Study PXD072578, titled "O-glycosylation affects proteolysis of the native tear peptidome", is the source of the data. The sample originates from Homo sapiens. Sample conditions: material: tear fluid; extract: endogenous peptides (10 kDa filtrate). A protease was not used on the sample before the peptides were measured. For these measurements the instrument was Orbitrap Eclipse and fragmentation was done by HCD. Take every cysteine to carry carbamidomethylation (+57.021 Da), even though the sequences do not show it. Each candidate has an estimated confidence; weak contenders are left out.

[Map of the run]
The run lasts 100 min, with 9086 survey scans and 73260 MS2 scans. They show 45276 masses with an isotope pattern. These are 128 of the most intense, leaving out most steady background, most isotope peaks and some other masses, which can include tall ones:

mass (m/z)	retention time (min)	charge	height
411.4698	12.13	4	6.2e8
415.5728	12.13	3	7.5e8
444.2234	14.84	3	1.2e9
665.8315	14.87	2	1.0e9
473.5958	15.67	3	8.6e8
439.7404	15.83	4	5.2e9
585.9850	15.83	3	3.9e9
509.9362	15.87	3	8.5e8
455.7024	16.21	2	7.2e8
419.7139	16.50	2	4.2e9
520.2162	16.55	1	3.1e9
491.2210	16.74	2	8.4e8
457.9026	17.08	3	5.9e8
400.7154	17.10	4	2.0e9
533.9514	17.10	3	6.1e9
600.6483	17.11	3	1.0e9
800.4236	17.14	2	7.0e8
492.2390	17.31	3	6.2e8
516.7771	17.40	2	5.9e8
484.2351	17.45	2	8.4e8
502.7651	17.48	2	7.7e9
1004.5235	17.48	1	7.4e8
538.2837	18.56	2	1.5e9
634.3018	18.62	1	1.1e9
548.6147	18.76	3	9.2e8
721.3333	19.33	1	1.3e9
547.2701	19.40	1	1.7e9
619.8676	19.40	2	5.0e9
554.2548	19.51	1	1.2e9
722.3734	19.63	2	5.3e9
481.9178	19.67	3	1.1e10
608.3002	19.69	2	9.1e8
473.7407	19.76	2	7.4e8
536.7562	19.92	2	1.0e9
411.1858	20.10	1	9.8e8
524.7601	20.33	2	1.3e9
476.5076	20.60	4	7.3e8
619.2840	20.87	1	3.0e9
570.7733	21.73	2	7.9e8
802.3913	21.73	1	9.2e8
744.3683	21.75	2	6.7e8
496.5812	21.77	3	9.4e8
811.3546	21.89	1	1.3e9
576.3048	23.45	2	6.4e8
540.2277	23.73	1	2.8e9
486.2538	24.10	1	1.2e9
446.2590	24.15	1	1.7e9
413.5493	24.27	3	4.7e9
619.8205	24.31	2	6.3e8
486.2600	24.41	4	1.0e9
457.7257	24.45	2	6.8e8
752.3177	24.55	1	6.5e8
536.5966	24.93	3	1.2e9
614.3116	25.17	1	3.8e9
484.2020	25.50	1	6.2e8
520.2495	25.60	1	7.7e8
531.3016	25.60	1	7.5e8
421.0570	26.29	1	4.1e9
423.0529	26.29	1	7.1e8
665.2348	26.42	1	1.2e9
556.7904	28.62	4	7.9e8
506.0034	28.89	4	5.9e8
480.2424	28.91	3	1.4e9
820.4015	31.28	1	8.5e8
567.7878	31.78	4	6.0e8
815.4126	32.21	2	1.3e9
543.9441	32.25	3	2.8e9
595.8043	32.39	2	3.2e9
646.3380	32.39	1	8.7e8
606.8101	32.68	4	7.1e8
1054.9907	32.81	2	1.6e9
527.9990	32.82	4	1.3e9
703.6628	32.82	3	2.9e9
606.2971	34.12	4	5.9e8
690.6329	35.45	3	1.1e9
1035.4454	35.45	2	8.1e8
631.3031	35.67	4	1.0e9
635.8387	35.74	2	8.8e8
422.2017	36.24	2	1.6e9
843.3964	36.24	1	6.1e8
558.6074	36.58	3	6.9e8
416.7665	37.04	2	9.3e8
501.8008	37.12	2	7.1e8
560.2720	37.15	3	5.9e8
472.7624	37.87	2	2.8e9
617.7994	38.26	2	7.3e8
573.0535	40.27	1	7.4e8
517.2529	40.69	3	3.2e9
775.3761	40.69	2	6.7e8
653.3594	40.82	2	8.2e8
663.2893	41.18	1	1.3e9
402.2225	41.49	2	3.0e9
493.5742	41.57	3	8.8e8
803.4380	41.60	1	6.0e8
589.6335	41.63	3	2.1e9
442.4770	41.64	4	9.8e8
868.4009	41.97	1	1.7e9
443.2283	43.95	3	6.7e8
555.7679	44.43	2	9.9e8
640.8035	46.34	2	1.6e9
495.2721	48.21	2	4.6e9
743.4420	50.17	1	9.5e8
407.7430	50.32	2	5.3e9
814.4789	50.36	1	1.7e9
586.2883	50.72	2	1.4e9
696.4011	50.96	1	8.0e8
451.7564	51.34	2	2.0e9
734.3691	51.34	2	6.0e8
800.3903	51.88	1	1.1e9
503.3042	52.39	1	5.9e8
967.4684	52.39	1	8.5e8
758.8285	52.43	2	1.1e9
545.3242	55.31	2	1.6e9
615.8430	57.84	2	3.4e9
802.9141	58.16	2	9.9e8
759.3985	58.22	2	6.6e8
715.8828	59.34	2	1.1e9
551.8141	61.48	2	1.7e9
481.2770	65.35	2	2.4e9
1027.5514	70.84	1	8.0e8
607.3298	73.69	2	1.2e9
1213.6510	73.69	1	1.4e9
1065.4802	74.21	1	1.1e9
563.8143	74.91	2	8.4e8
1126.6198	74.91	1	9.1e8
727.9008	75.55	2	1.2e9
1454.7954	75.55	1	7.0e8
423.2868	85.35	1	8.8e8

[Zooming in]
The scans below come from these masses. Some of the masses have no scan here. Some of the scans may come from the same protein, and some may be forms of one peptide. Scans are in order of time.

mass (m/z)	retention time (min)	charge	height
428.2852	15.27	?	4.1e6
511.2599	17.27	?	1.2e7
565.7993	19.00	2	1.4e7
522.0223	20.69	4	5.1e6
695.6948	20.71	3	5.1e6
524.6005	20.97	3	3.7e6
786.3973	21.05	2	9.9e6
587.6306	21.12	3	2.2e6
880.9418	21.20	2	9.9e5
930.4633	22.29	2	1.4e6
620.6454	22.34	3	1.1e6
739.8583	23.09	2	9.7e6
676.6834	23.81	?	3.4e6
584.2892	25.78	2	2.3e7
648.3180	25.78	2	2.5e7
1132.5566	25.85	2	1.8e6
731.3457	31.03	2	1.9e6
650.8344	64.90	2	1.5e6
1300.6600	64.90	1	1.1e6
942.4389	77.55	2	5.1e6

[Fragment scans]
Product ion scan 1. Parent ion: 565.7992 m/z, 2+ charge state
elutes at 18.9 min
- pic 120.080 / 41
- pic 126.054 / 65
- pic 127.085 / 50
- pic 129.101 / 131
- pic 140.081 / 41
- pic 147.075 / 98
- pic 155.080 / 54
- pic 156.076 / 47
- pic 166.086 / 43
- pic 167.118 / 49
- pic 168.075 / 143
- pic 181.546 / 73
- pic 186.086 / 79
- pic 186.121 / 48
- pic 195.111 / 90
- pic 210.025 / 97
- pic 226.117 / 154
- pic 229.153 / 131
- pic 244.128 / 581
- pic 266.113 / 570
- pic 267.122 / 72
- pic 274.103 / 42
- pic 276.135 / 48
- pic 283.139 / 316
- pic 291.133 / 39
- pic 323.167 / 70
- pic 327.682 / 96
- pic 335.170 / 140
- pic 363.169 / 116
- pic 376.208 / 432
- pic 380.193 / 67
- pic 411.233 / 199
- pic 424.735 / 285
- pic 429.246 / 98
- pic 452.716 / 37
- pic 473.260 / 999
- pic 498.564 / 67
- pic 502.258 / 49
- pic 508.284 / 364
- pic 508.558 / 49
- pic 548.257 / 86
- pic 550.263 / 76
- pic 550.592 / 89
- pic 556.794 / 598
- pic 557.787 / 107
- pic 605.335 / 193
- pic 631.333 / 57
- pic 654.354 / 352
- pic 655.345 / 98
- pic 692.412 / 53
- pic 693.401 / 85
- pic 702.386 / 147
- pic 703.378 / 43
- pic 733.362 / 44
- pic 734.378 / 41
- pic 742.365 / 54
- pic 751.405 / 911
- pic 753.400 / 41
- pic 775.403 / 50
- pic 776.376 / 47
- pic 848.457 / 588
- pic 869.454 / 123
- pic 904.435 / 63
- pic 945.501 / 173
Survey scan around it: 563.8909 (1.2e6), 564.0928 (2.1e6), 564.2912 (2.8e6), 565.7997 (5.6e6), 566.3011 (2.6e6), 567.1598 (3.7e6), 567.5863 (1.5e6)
What each peak is:
| m/z | ion |
|---|---|
| 147.075 | y1 +Q |
| 244.128 | y2 +P |
| 429.246 | y4 +GK |
| 654.354 | y6 +PQ |
| 327.682 | y6++ |
| 751.405 | y7 +P |
| 376.208 | y7++ |
| 848.457 | y8 +P |
| 424.735 | y8++ |
| 945.501 | y9 +P |
| 473.260 | y9++ |
| 186.086 | b2 +QG |
| 283.139 | b3 +P |
| 380.193 | b4 +P |
| 226.117 | y2-H2O |
| 411.233 | y4-H2O |
| 734.378 | y7-NH3 |
| 168.075 | b2-H2O |
| 266.113 | b3-NH3 |
| 363.169 | b4-NH3 |
| 869.454 | b9-H2O |
| 556.794 | precursor-H2O++ |
| 127.085 | GP-CO internal |
| 155.080 | GP internal |
| 167.118 | PP-CO internal |
| 186.121 | GK internal |
| 195.111 | PP internal |
| 508.284 | PPQGK internal |
| 605.335 | PPPQGK internal |
Assignment: QGPPPPQGKPQ [confident]
From: Salivary acidic proline-rich phosphoprotein 1/2 (PRH1, P02810)

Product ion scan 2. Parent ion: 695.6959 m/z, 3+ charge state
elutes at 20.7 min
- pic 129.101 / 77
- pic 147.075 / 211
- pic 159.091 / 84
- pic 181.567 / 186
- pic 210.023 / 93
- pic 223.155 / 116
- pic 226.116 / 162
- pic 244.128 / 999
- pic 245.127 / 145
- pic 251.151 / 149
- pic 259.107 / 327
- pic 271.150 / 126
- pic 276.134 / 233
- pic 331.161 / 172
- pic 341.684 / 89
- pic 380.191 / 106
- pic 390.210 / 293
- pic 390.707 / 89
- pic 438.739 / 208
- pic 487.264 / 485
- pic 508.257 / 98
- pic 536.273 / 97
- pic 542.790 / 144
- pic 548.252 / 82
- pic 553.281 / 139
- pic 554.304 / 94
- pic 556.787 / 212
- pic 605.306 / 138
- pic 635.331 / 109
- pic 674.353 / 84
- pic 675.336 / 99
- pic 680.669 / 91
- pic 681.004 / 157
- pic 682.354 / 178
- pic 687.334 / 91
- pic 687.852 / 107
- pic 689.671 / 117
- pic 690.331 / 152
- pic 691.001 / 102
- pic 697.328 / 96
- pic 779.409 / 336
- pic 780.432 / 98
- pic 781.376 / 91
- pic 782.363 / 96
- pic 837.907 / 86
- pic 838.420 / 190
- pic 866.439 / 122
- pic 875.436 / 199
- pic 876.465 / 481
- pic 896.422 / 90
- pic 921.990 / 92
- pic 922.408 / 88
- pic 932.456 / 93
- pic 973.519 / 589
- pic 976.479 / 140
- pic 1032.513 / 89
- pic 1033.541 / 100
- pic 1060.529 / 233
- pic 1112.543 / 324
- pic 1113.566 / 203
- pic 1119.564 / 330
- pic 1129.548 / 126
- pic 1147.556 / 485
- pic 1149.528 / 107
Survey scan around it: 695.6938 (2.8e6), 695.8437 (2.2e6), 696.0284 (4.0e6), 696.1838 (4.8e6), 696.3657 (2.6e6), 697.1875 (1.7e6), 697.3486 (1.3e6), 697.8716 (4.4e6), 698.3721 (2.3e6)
What each peak is:
| m/z | ion |
|---|---|
| 147.075 | y1 +Q |
| 244.128 | y2 +P |
| 682.354 | y6 |
| 341.684 | y6++ |
| 779.409 | y7 +P |
| 390.210 | y7++ |
| 876.465 | y8 +P |
| 438.739 | y8++ |
| 973.519 | y9 +P |
| 487.264 | y9++ |
| 866.439 | y17++ |
| 1112.543 | b11 |
| 556.787 | b11++ |
| 605.306 | b12++ +P |
| 226.116 | y2-H2O |
| 380.191 | PQGP internal |
Assignment: KPQGPPQQGGHPPPPQGRPQ [probable]
From: Salivary acidic proline-rich phosphoprotein 1/2 (PRH1, P02810)

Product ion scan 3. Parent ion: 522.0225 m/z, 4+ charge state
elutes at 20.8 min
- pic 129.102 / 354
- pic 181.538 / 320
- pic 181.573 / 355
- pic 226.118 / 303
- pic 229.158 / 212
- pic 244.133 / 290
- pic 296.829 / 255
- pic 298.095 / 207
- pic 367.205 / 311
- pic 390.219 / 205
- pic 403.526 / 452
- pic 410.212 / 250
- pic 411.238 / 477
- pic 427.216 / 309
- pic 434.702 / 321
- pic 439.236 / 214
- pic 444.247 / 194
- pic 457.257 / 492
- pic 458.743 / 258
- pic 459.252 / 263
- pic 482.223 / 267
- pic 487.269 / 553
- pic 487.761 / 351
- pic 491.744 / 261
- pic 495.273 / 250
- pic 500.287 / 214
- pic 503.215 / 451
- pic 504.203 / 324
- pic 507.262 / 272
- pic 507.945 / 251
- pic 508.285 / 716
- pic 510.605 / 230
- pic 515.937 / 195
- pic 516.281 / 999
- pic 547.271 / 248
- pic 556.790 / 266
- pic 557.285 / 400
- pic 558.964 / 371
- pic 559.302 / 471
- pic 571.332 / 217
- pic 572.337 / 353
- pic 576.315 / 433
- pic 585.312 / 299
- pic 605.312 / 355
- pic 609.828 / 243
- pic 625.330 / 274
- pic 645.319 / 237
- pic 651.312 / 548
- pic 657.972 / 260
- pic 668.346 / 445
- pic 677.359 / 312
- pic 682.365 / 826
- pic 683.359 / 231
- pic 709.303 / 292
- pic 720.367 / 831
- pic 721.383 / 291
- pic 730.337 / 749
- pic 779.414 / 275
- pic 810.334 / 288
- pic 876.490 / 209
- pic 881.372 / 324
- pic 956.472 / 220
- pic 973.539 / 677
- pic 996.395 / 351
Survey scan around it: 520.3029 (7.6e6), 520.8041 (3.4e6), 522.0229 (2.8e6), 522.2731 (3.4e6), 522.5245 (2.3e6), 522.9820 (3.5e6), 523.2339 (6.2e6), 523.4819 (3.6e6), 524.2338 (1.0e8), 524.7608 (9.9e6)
The same neutral mass as scan 2, in a different charge state and at about the same time. The peaks in common include scan 2's b11++, b12++, y2, y6, y7, y7++, y9 and y9++.
What each peak is:
| m/z | ion |
|---|---|
| 244.133 | y2 +PQ |
| 457.257 | y4 +GR |
| 585.312 | y5 +Q |
| 682.365 | y6 +P |
| 779.414 | y7 +P |
| 390.219 | y7++ |
| 876.490 | y8 +P |
| 973.539 | y9 +P |
| 487.269 | y9++ |
| 558.964 | y16+++ |
| 411.238 | b4 |
| 508.285 | b5 +P |
| 367.205 | b7++ +PQ |
| 556.790 | b11++ |
| 605.312 | b12++ +P |
| 547.271 | y10-NH3++ |
| 668.346 | y13-NH3++ |
| 645.319 | b13-NH3++ |
| 559.302 | y16+++ iso1 |
Assignment: KPQGPPQQGGHPPPPQGRPQ [confident]
From: Salivary acidic proline-rich phosphoprotein 1/2 (PRH1, P02810)

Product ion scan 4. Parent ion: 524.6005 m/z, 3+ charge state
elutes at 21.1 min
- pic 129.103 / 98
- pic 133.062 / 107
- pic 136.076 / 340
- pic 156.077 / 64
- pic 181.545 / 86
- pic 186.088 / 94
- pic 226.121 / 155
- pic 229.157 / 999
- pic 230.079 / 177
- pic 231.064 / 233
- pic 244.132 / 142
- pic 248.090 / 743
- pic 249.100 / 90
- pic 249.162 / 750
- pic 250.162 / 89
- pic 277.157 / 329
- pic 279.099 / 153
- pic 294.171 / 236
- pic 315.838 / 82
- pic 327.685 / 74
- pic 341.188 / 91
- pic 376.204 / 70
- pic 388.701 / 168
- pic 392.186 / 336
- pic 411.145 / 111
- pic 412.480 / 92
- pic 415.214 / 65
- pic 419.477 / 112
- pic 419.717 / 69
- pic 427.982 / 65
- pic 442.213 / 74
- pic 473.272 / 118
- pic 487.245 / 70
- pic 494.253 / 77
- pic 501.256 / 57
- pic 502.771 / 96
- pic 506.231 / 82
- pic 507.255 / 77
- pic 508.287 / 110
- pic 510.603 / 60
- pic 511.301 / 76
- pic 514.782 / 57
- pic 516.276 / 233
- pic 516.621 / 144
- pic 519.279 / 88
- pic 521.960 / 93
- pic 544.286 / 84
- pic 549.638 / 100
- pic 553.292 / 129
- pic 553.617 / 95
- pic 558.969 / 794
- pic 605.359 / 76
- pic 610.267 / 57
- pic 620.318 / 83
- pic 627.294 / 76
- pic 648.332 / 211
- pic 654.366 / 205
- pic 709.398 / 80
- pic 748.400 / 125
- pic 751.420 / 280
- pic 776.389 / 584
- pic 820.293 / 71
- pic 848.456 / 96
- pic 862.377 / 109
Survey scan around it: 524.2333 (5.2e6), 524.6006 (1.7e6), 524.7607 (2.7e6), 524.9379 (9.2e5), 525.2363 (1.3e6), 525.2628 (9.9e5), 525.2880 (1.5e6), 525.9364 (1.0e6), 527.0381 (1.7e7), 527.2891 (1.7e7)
Compared with scan 1, this peptide measures about 441.20 Da heavier. Shared peaks include that scan's y2, y6, y6++, y7, y7++, y8 and y9++. Shifted by that mass: that scan's b2 to 627.294 (b6 here).
What each peak is:
| m/z | ion |
|---|---|
| 244.132 | y2 +PQ |
| 654.366 | y6 |
| 327.685 | y6++ |
| 751.420 | y7 +P |
| 376.204 | y7++ |
| 848.456 | y8 +P |
| 473.272 | y9++ +P |
| 186.088 | b2 +GQ |
| 442.213 | b4 +QQ |
| 627.294 | b6 +QG |
| 226.121 | y2-H2O |
| 610.267 | b6-NH3 |
Assignment: GQQQQGPPPPQGKPQ [probable]
From: Salivary acidic proline-rich phosphoprotein 1/2 (PRH1, P02810)

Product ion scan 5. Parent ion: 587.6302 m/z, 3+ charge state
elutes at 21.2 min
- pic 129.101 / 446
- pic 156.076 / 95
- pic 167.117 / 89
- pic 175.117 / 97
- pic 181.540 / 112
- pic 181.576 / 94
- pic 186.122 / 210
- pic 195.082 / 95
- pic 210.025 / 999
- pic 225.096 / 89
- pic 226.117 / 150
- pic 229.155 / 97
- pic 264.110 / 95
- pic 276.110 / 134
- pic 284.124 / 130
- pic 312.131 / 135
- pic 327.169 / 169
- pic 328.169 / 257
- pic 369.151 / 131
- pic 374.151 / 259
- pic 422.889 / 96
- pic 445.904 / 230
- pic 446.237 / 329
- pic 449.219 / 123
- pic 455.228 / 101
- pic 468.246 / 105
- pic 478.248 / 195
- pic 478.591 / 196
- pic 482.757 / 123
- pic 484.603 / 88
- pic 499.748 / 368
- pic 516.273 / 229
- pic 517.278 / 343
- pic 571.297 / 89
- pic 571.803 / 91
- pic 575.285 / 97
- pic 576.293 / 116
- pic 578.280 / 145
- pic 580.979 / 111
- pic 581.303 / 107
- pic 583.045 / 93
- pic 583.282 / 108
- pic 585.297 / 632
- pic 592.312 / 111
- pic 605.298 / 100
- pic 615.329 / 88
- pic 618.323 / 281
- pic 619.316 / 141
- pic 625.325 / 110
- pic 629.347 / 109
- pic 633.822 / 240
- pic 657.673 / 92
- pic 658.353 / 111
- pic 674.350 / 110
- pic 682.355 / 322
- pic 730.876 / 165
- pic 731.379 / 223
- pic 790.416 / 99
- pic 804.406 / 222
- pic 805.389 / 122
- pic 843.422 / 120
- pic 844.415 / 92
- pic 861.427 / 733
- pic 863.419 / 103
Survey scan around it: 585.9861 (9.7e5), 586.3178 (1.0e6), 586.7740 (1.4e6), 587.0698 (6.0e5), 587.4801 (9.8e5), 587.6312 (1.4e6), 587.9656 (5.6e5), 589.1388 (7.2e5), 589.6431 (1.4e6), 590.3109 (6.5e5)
What each peak is:
| m/z | ion |
|---|---|
| 592.312 | y6 |
| 843.422 | y9 +GGH |
| 186.122 | b2 +GK |
| 790.416 | b8 |
| 585.297 | b12++ |
| 633.822 | b13++ +P |
| 682.355 | b14++ +P |
| 730.876 | b15++ +P |
| 284.124 | y3-NH3 |
| 575.285 | y6-NH3 |
| 226.117 | b5-NH3++ |
| 576.293 | b12-H2O++ |
| 517.278 | PPPPQ internal |
| 731.379 | b15++ iso1 |
Assignment: GKPQGPPQQGGHPPPPQG [probable]
From: Salivary acidic proline-rich phosphoprotein 1/2 (PRH1, P02810)

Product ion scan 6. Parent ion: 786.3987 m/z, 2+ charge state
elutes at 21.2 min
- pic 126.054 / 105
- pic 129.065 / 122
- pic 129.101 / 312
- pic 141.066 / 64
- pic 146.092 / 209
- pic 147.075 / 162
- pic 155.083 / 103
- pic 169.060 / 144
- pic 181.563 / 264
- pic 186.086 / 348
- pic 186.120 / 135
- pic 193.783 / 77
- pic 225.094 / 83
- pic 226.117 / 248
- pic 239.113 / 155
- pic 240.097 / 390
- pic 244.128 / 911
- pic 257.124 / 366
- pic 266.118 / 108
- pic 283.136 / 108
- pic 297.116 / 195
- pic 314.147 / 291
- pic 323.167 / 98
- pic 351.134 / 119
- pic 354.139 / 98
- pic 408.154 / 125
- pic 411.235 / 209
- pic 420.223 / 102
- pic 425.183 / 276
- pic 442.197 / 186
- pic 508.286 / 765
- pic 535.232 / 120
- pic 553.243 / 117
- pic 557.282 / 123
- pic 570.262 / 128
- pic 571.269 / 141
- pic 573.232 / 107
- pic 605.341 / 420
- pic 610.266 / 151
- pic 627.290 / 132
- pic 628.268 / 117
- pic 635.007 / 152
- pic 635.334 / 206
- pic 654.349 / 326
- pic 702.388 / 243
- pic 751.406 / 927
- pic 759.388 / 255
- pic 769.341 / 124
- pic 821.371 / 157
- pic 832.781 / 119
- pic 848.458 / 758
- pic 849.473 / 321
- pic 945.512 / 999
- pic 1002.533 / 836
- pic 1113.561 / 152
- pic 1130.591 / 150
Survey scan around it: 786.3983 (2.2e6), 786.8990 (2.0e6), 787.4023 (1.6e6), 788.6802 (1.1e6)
Same neutral mass as scan 4, at another charge and at about the same time. The peaks in common include scan 4's b2, b6, y2, y7 and y8.
What each peak is:
| m/z | ion |
|---|---|
| 147.075 | y1 +Q |
| 244.128 | y2 +P |
| 654.349 | y6 |
| 751.406 | y7 +P |
| 848.458 | y8 +P |
| 945.512 | y9 +P |
| 1002.533 | y10 +G |
| 1130.591 | y11 +Q |
| 186.086 | b2 +GQ |
| 314.147 | b3 +Q |
| 442.197 | b4 +Q |
| 570.262 | b5 +Q |
| 627.290 | b6 +G |
| 129.065 | y1-H2O |
| 226.117 | y2-H2O |
| 411.235 | y4-H2O |
| 1113.561 | y11-NH3 |
| 557.282 | y11-NH3++ |
| 169.060 | b2-NH3 |
| 297.116 | b3-NH3 |
| 155.083 | GP internal |
| 257.124 | QQ internal |
| 323.167 | PPQ internal |
| 420.223 | PPPQ internal |
| 508.286 | PPQGK internal |
| 605.341 | PPPQGK internal |
Assignment: GQQQQGPPPPQGKPQ [confident]
From: Salivary acidic proline-rich phosphoprotein 1/2 (PRH1, P02810)

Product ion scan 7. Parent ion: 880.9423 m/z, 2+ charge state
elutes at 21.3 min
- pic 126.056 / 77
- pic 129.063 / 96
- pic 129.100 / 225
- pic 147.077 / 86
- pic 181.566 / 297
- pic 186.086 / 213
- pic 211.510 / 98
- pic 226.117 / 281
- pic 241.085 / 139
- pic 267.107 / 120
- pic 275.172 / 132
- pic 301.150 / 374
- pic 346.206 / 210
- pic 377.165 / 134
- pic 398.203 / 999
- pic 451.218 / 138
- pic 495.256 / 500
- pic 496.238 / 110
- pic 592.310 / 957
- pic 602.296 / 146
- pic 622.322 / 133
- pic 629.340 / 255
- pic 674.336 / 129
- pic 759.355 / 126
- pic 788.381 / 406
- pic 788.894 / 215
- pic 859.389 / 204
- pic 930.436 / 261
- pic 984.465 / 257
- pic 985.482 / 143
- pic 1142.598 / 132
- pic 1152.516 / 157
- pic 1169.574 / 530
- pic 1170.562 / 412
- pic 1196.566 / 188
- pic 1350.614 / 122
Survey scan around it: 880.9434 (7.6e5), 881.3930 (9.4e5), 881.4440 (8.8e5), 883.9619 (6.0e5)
What each peak is:
| m/z | ion |
|---|---|
| 301.150 | y3 +PQG |
| 398.203 | y4 +P |
| 495.256 | y5 +P |
| 592.310 | y6 +P |
| 1196.566 | y12 |
| 788.381 | y16++ |
| 1169.574 | b12 |
| 186.086 | y2-H2O |
| 226.117 | PQ internal |
Assignment: GKPQGPPQQGGHPPPPQG [probable]
From: Salivary acidic proline-rich phosphoprotein 1/2 (PRH1, P02810)

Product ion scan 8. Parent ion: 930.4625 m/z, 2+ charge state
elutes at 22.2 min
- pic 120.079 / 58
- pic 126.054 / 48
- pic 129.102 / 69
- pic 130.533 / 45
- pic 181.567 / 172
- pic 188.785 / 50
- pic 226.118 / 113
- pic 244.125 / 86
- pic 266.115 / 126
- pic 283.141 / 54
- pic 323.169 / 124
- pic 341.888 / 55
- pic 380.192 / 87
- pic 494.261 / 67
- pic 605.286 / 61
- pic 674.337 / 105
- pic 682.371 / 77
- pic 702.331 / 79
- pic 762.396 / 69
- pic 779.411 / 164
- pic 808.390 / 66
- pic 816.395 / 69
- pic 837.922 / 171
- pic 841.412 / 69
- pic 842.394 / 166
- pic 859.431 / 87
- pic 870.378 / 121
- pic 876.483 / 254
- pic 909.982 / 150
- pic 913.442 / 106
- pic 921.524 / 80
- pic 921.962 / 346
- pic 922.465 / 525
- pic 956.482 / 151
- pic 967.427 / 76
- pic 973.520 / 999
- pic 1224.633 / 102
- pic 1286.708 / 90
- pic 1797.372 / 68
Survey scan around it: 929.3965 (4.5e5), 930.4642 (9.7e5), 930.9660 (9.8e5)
Against scan 3, the neutral mass is about 225.15 Da lighter. Shared peaks include scan 3's y2, y6, y7, y8 and y9. Shifted by that mass: scan 3's b5 to 283.141 (b3 here).
What each peak is:
| m/z | ion |
|---|---|
| 244.125 | y2 +PQ |
| 682.371 | y6 |
| 779.411 | y7 +P |
| 876.483 | y8 +P |
| 973.520 | y9 +P |
| 1224.633 | y12 +GGH |
| 837.922 | y16++ |
| 283.141 | b3 +QGP |
| 380.192 | b4 +P |
| 702.331 | b14++ |
| 226.118 | y2-H2O |
| 762.396 | y7-NH3 |
| 859.431 | y8-NH3 |
| 956.482 | y9-NH3 |
| 266.115 | b3-NH3 |
| 870.378 | b9-NH3 |
| 967.427 | b10-NH3 |
| 921.962 | precursor-NH3++ |
| 323.169 | PPQ internal |
| 922.465 | precursor-NH3++ iso1 |
Assignment: QGPPQQGGHPPPPQGRPQ [confident]
From: Salivary acidic proline-rich phosphoprotein 1/2 (PRH1, P02810)

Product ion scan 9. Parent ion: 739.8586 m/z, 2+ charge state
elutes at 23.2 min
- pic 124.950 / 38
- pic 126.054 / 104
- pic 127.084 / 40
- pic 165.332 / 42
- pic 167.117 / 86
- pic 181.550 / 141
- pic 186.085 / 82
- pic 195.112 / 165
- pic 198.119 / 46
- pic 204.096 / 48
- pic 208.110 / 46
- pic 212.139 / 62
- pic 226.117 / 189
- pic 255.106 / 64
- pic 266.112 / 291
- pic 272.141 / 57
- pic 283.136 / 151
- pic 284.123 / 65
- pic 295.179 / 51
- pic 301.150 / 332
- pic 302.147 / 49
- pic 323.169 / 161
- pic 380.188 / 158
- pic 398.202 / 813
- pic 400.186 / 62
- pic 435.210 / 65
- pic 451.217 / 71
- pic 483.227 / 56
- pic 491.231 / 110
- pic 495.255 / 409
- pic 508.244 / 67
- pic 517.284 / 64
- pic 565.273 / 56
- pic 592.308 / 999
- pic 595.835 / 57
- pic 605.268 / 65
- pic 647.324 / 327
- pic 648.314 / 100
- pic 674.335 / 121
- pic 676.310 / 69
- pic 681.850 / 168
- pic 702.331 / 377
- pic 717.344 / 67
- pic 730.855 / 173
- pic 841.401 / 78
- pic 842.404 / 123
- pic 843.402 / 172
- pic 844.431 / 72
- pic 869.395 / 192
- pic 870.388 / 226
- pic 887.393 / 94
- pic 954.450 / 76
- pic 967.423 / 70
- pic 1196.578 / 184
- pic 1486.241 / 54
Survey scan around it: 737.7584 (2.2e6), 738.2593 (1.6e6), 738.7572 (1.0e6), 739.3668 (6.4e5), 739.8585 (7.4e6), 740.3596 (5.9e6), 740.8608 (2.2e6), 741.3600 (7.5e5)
Compared with scan 7, the neutral mass is about 282.17 Da lighter. The peaks in common include scan 7's y3, y4, y5, y6 and y12. Moved by the same mass: that scan's b12 to 887.393 (b9 here).
What each peak is:
| m/z | ion |
|---|---|
| 204.096 | y2 +QG |
| 301.150 | y3 +P |
| 398.202 | y4 +P |
| 495.255 | y5 +P |
| 592.308 | y6 +P |
| 843.402 | y9 +GGH |
| 1196.578 | y12 +PQQ |
| 647.324 | y13++ +P |
| 186.085 | b2 +QG |
| 283.136 | b3 +P |
| 380.188 | b4 +P |
| 508.244 | b5 +Q |
| 887.393 | b9 |
| 702.331 | b14++ |
| 284.123 | y3-NH3 |
| 954.450 | y10-NH3 |
| 266.112 | b3-NH3 |
| 491.231 | b5-NH3 |
| 676.310 | b7-NH3 |
| 869.395 | b9-H2O |
| 870.388 | b9-NH3 |
| 435.210 | b9-H2O++ |
| 967.423 | b10-NH3 |
| 730.855 | precursor-H2O++ |
| 167.117 | PP-CO internal |
| 195.112 | PP internal |
| 226.117 | PQ internal |
| 323.169 | PPQ internal |
| 565.273 | PPQQGG internal |
Assignment: QGPPQQGGHPPPPQG [confident]
From: Salivary acidic proline-rich phosphoprotein 1/2 (PRH1, P02810)

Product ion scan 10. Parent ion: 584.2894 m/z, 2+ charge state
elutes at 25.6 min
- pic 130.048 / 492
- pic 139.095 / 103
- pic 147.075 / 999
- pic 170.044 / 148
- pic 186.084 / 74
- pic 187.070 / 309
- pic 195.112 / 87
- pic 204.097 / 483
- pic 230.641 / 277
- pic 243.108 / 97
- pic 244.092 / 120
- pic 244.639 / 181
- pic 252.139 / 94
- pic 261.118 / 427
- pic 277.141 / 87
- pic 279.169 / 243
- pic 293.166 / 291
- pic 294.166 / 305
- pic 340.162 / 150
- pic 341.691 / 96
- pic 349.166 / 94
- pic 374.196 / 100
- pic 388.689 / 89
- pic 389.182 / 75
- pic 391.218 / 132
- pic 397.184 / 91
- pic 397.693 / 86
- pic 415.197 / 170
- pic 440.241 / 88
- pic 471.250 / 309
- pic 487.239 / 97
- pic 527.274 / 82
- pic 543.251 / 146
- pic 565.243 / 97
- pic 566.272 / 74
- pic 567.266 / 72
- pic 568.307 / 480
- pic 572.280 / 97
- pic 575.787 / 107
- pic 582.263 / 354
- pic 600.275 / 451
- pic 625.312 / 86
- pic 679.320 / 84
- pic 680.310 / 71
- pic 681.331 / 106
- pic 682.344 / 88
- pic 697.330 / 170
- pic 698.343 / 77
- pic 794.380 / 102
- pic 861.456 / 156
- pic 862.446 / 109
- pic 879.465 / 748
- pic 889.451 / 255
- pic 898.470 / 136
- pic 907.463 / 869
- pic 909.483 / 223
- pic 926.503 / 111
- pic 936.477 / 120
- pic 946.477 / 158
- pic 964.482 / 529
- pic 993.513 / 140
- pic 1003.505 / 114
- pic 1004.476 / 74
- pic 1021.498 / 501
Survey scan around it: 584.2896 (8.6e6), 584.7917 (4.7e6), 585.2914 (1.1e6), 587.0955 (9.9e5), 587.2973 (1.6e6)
What each peak is:
| m/z | ion |
|---|---|
| 147.075 | y1 +Q |
| 204.097 | y2 +G |
| 261.118 | y3 +G |
| 374.196 | y4 +L |
| 471.250 | y5 +P |
| 568.307 | y6 +P |
| 909.483 | y9 +RQG |
| 415.197 | b3 +EER |
| 543.251 | b4 +Q |
| 600.275 | b5 +G |
| 697.330 | b6 +P |
| 349.166 | b6++ |
| 794.380 | b7 +P |
| 397.693 | b7++ |
| 907.463 | b8 +L |
| 964.482 | b9 +G |
| 1021.498 | b10 +G |
| 130.048 | y1-NH3 |
| 187.070 | y2-NH3 |
| 243.108 | y3-H2O |
| 244.092 | y3-NH3 |
| 397.184 | b3-H2O |
| 582.263 | b5-H2O |
| 679.320 | b6-H2O |
| 680.310 | b6-NH3 |
| 340.162 | b6-H2O++ |
| 388.689 | b7-H2O++ |
| 389.182 | b7-NH3++ |
| 889.451 | b8-H2O |
| 946.477 | b9-H2O |
| 1003.505 | b10-H2O |
| 1004.476 | b10-NH3 |
| 572.280 | a5 |
| 879.465 | a8 |
| 993.513 | a10 |
| 575.787 | precursor-NH3++ |
| 195.112 | PP internal |
Assignment: EERQGPPLGGQ [confident]
From: Salivary acidic proline-rich phosphoprotein 1/2 (PRH1, P02810)

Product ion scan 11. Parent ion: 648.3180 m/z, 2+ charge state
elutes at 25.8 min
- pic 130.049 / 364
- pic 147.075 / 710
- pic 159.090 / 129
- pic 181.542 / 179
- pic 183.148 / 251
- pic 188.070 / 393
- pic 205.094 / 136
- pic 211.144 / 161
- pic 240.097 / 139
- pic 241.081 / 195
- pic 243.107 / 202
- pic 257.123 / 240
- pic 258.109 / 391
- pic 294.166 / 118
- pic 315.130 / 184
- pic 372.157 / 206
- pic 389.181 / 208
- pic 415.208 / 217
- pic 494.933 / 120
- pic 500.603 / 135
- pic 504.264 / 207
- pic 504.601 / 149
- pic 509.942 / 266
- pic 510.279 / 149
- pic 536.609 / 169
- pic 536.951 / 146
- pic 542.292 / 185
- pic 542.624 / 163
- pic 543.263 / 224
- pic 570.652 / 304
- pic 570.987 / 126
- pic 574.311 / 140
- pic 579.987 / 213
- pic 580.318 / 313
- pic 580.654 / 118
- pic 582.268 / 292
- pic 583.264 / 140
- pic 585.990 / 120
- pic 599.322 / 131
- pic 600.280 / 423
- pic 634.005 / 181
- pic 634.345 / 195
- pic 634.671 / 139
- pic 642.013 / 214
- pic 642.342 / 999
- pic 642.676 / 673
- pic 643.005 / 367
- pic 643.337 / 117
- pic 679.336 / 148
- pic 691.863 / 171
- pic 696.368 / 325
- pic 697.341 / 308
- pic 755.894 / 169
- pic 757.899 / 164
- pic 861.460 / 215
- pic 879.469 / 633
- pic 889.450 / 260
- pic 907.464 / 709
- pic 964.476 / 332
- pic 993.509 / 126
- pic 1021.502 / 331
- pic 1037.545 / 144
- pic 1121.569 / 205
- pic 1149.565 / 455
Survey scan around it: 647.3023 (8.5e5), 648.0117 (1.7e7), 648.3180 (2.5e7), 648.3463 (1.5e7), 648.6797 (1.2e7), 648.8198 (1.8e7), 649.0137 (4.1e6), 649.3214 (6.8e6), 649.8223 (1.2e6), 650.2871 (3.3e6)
Relative to scan 10, this peptide measures about 128.06 Da heavier. Recurring here: that scan's b5, b8, b9, b10 and y1. Moved by the same mass: that scan's y3 to 389.181 (y4 here), y6 to 696.368 (y7 here), y9 to 1037.545 (y10 here).
What each peak is:
| m/z | ion |
|---|---|
| 147.075 | y1 +Q |
| 389.181 | y4 +GGQ |
| 599.322 | y6 +PL |
| 696.368 | y7 +P |
| 1037.545 | y10 +RQG |
| 600.280 | b5 |
| 907.464 | b8 +PPL |
| 964.476 | b9 +G |
| 1021.502 | b10 +G |
| 1149.565 | b11 +Q |
| 130.049 | y1-NH3 |
| 257.123 | y2-H2O |
| 258.109 | y2-NH3 |
| 315.130 | y3-NH3 |
| 372.157 | y4-NH3 |
| 679.336 | y7-NH3 |
| 241.081 | b2-H2O |
| 582.268 | b5-H2O |
| 889.450 | b8-H2O |
| 879.469 | a8 |
| 993.509 | a10 |
| 1121.569 | a11 |
| 243.107 | GGQ internal |
Assignment: EERQGPPLGGQQ [confident]
From: Salivary acidic proline-rich phosphoprotein 1/2 (PRH1, P02810)

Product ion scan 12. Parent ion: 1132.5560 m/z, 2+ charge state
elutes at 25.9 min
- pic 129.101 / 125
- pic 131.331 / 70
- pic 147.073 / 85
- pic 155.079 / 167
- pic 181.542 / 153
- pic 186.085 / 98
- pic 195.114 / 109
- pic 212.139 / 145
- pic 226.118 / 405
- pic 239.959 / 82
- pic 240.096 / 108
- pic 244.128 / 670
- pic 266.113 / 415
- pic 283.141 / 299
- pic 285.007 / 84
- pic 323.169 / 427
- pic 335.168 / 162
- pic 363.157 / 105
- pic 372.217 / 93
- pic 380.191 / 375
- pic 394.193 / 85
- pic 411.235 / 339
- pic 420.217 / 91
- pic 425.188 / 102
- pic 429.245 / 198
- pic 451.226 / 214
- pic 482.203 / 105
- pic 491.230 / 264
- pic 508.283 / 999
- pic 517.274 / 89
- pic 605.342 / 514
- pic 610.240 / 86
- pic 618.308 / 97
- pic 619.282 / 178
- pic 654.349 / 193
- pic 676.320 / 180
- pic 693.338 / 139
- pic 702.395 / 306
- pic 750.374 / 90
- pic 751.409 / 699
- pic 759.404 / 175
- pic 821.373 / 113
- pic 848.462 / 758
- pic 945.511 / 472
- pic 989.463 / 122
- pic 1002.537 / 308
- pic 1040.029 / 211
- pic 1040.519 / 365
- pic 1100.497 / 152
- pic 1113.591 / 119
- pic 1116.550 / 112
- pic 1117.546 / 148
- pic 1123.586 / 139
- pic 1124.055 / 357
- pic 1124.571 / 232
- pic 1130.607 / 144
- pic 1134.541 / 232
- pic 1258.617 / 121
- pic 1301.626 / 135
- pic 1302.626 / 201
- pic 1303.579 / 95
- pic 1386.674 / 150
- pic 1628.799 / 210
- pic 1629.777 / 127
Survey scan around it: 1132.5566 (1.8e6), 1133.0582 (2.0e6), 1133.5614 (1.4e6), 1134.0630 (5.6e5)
Relative to scan 6, the neutral mass is about 692.31 Da heavier. The peaks in common include scan 6's y2, y6, y7, y8, y9, y10 and y11.
What each peak is:
| m/z | ion |
|---|---|
| 244.128 | y2 +PQ |
| 372.217 | y3 +K |
| 429.245 | y4 +G |
| 654.349 | y6 +PQ |
| 751.409 | y7 +P |
| 848.462 | y8 +P |
| 945.511 | y9 +P |
| 1002.537 | y10 +G |
| 1130.607 | y11 +Q |
| 1628.799 | y16 |
| 1040.029 | y20++ |
| 186.085 | b2 +QG |
| 283.141 | b3 +P |
| 380.191 | b4 +P |
| 693.338 | b7 +QQG |
| 1134.541 | b11 |
| 226.118 | y2-H2O |
| 411.235 | y4-H2O |
| 1113.591 | y11-NH3 |
| 266.113 | b3-NH3 |
| 491.230 | b5-NH3 |
| 618.308 | b6-H2O |
| 619.282 | b6-NH3 |
| 989.463 | b10-NH3 |
| 1124.055 | precursor-NH3++ |
| 195.114 | PP internal |
| 323.169 | PPQ internal |
| 451.226 | PPQQ internal |
| 517.274 | PPPPQ internal |
| 605.342 | PPPQGK internal |
Assignment: QGPPQQGGQQQQGPPPPQGKPQ [confident]
From: Salivary acidic proline-rich phosphoprotein 1/2 (PRH1, P02810)

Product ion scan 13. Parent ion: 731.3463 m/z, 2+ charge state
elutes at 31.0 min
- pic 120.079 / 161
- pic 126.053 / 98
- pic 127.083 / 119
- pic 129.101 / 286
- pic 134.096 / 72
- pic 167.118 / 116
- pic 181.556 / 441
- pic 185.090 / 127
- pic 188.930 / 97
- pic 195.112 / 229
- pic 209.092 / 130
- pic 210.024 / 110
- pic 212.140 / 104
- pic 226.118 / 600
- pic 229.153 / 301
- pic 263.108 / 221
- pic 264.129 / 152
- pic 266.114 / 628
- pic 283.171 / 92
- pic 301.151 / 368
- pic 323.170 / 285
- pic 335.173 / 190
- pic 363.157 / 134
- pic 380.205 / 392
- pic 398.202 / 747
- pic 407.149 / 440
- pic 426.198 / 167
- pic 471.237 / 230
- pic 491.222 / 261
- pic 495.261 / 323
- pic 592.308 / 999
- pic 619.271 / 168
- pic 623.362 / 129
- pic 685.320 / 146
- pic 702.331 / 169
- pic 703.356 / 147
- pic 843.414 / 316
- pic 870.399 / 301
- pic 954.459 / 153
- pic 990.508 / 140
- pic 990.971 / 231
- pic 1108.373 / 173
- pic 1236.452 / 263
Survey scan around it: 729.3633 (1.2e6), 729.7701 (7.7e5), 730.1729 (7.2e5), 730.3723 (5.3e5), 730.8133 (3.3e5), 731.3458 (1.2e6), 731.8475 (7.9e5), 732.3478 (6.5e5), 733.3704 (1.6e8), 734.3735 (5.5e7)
Compared with scan 9, this peptide measures about 17.02 Da lighter. Shared peaks include that scan's y3, y4, y5, y6 and y9. Moved by the same mass: scan 9's b3 to 266.114, b5 to 491.222.
What each peak is:
| m/z | ion |
|---|---|
| 301.151 | y3 +PQG |
| 398.202 | y4 +P |
| 495.261 | y5 +P |
| 592.308 | y6 +P |
| 843.414 | y9 +GGH |
| 266.114 | b3 +(pyro)-QGP |
| 491.222 | b5 +PQ |
| 619.271 | b6 +Q |
| 870.399 | b9 +GGH |
| 954.459 | y10-NH3 |
| 685.320 | b14-NH3++ |
| 167.118 | PP-CO internal |
| 195.112 | PP internal |
| 226.118 | PQ internal |
| 323.170 | PPQ internal |
Assignment: (pyro)-QGPPQQGGHPPPPQG [confident]
From: Salivary acidic proline-rich phosphoprotein 1/2 (PRH1, P02810)

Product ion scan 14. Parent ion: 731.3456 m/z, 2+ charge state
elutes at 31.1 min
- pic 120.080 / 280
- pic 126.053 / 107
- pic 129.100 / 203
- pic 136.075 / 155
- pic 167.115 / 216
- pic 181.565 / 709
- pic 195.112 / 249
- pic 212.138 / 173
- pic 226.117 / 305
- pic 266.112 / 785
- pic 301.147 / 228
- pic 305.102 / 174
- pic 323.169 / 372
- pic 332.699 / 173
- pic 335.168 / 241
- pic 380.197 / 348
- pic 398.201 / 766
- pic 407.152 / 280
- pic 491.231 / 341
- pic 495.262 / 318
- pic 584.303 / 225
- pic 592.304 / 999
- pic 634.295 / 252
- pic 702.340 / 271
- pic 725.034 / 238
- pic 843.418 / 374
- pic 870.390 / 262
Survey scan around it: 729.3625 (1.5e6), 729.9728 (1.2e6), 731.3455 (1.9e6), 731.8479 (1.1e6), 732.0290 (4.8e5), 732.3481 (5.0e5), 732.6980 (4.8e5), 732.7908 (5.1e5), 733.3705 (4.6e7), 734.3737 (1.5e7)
Same precursor as scan 13 and at about the same time. Recurring here: scan 13's b3, b5, b9, y3, y4, y5, y6 and y9.
What each peak is:
| m/z | ion |
|---|---|
| 301.147 | y3 +PQG |
| 398.201 | y4 +P |
| 495.262 | y5 +P |
| 592.304 | y6 +P |
| 843.418 | y9 +GGH |
| 266.112 | b3 +(pyro)-QGP |
| 491.231 | b5 +PQ |
| 870.390 | b9 |
| 195.112 | PP internal |
| 226.117 | PQ internal |
| 323.169 | PPQ internal |
Assignment: (pyro)-QGPPQQGGHPPPPQG [confident]
From: Salivary acidic proline-rich phosphoprotein 1/2 (PRH1, P02810)

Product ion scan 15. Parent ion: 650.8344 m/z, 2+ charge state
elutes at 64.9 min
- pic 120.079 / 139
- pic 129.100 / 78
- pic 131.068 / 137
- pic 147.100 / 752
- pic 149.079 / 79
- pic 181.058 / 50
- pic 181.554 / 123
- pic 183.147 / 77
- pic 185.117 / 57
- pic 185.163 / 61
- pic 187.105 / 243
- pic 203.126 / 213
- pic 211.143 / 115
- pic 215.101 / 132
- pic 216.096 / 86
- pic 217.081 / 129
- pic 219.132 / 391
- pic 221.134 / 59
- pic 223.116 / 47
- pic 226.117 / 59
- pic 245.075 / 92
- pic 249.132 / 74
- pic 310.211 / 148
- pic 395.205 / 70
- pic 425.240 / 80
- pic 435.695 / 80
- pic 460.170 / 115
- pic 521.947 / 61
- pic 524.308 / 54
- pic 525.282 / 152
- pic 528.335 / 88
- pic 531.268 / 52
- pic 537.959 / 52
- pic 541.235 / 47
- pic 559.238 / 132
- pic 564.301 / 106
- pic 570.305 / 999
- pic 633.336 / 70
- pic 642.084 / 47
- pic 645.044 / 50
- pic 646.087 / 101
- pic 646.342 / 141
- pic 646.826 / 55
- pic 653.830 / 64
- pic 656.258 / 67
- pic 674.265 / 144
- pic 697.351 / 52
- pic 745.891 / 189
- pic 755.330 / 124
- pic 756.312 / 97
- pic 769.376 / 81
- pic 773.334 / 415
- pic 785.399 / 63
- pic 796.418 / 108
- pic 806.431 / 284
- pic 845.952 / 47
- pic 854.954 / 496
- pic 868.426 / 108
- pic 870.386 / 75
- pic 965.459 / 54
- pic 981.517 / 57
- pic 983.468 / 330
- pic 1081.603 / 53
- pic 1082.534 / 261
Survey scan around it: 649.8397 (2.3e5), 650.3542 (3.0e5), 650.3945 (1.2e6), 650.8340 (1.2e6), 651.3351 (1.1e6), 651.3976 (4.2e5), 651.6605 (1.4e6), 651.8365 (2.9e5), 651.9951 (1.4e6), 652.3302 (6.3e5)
What each peak is:
| m/z | ion |
|---|---|
| 219.132 | y2 +IS |
| 528.335 | y5 +PLV |
| 215.101 | b2 +DV |
| 559.238 | b5 +SQE |
| 674.265 | b6 +D |
| 773.334 | b7 +V |
| 870.386 | b8 +P |
| 983.468 | b9 +L |
| 1082.534 | b10 +V |
| 981.517 | y9-H2O |
| 541.235 | b5-H2O |
| 656.258 | b6-H2O |
| 755.330 | b7-H2O |
| 756.312 | b7-NH3 |
| 965.459 | b9-H2O |
| 187.105 | a2 |
| 310.211 | VPL internal |
| 425.240 | DVPL internal |
| 460.170 | SQED internal |
Assignment: DVSQEDVPLVIS [confident]
From: Salivary acidic proline-rich phosphoprotein 1/2 (PRH1, P02810)

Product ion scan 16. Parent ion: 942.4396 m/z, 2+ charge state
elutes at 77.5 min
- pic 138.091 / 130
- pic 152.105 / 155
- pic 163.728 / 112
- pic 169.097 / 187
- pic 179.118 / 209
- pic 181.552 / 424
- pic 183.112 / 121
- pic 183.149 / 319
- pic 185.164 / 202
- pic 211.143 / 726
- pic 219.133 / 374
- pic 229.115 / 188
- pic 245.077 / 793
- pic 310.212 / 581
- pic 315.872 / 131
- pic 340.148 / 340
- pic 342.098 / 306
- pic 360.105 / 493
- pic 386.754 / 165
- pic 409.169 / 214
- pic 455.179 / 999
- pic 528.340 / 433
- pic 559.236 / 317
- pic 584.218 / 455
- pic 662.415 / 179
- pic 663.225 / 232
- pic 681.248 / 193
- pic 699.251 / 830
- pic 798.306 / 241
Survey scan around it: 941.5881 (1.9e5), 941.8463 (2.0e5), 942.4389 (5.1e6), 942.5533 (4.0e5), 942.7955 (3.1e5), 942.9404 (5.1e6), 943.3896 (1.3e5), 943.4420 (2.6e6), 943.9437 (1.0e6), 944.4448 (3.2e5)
Against scan 15, the neutral mass is about 583.21 Da heavier. Shared peaks include that scan's y2 and y5. Moved by the same mass: scan 15's b2 to 798.306 (b7 here).
What each peak is:
| m/z | ion |
|---|---|
| 219.133 | y2 +IS |
| 528.340 | y5 +PLV |
| 340.148 | b3 +(pyro)-QDL |
| 455.179 | b4 +D |
| 584.218 | b5 +E |
| 699.251 | b6 +D |
| 798.306 | b7 +V |
| 681.248 | b6-H2O |
| 310.212 | VPL internal |
| 360.105 | DED internal |
Assignment: (pyro)-QDLDEDVSQEDVPLVIS [probable]
From: Salivary acidic proline-rich phosphoprotein 1/2 (PRH1, P02810)

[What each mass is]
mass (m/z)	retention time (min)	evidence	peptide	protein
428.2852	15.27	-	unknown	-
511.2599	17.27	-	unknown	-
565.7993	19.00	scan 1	QGPPPPQGKPQ	PRH1
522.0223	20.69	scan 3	KPQGPPQQGGHPPPPQGRPQ	PRH1
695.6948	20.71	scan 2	KPQGPPQQGGHPPPPQGRPQ	PRH1
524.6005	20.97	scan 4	GQQQQGPPPPQGKPQ	PRH1
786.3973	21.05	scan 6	GQQQQGPPPPQGKPQ	PRH1
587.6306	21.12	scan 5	GKPQGPPQQGGHPPPPQG	PRH1
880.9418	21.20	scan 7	GKPQGPPQQGGHPPPPQG	PRH1
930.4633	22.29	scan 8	QGPPQQGGHPPPPQGRPQ	PRH1
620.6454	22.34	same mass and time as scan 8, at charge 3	QGPPQQGGHPPPPQGRPQ	PRH1
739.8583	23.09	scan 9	QGPPQQGGHPPPPQG	PRH1
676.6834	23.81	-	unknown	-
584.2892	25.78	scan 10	EERQGPPLGGQ	PRH1
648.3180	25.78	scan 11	EERQGPPLGGQQ	PRH1
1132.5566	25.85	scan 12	QGPPQQGGQQQQGPPPPQGKPQ	PRH1
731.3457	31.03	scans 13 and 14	(pyro)-QGPPQQGGHPPPPQG	PRH1
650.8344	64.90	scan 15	DVSQEDVPLVIS	PRH1
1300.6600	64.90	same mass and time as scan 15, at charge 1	DVSQEDVPLVIS	PRH1
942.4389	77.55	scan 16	(pyro)-QDLDEDVSQEDVPLVIS	PRH1

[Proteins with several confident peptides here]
- Scans 1, 2, 3, 4, 5, 6, 7, 8, 9, 10, 11, 12, 13, 14, 15 and 16: 11 peptides of Salivary acidic proline-rich phosphoprotein 1/2 (PRH1, P02810). These scans cover residues 17-33, 44-55 and 71-109 of its 166 residues.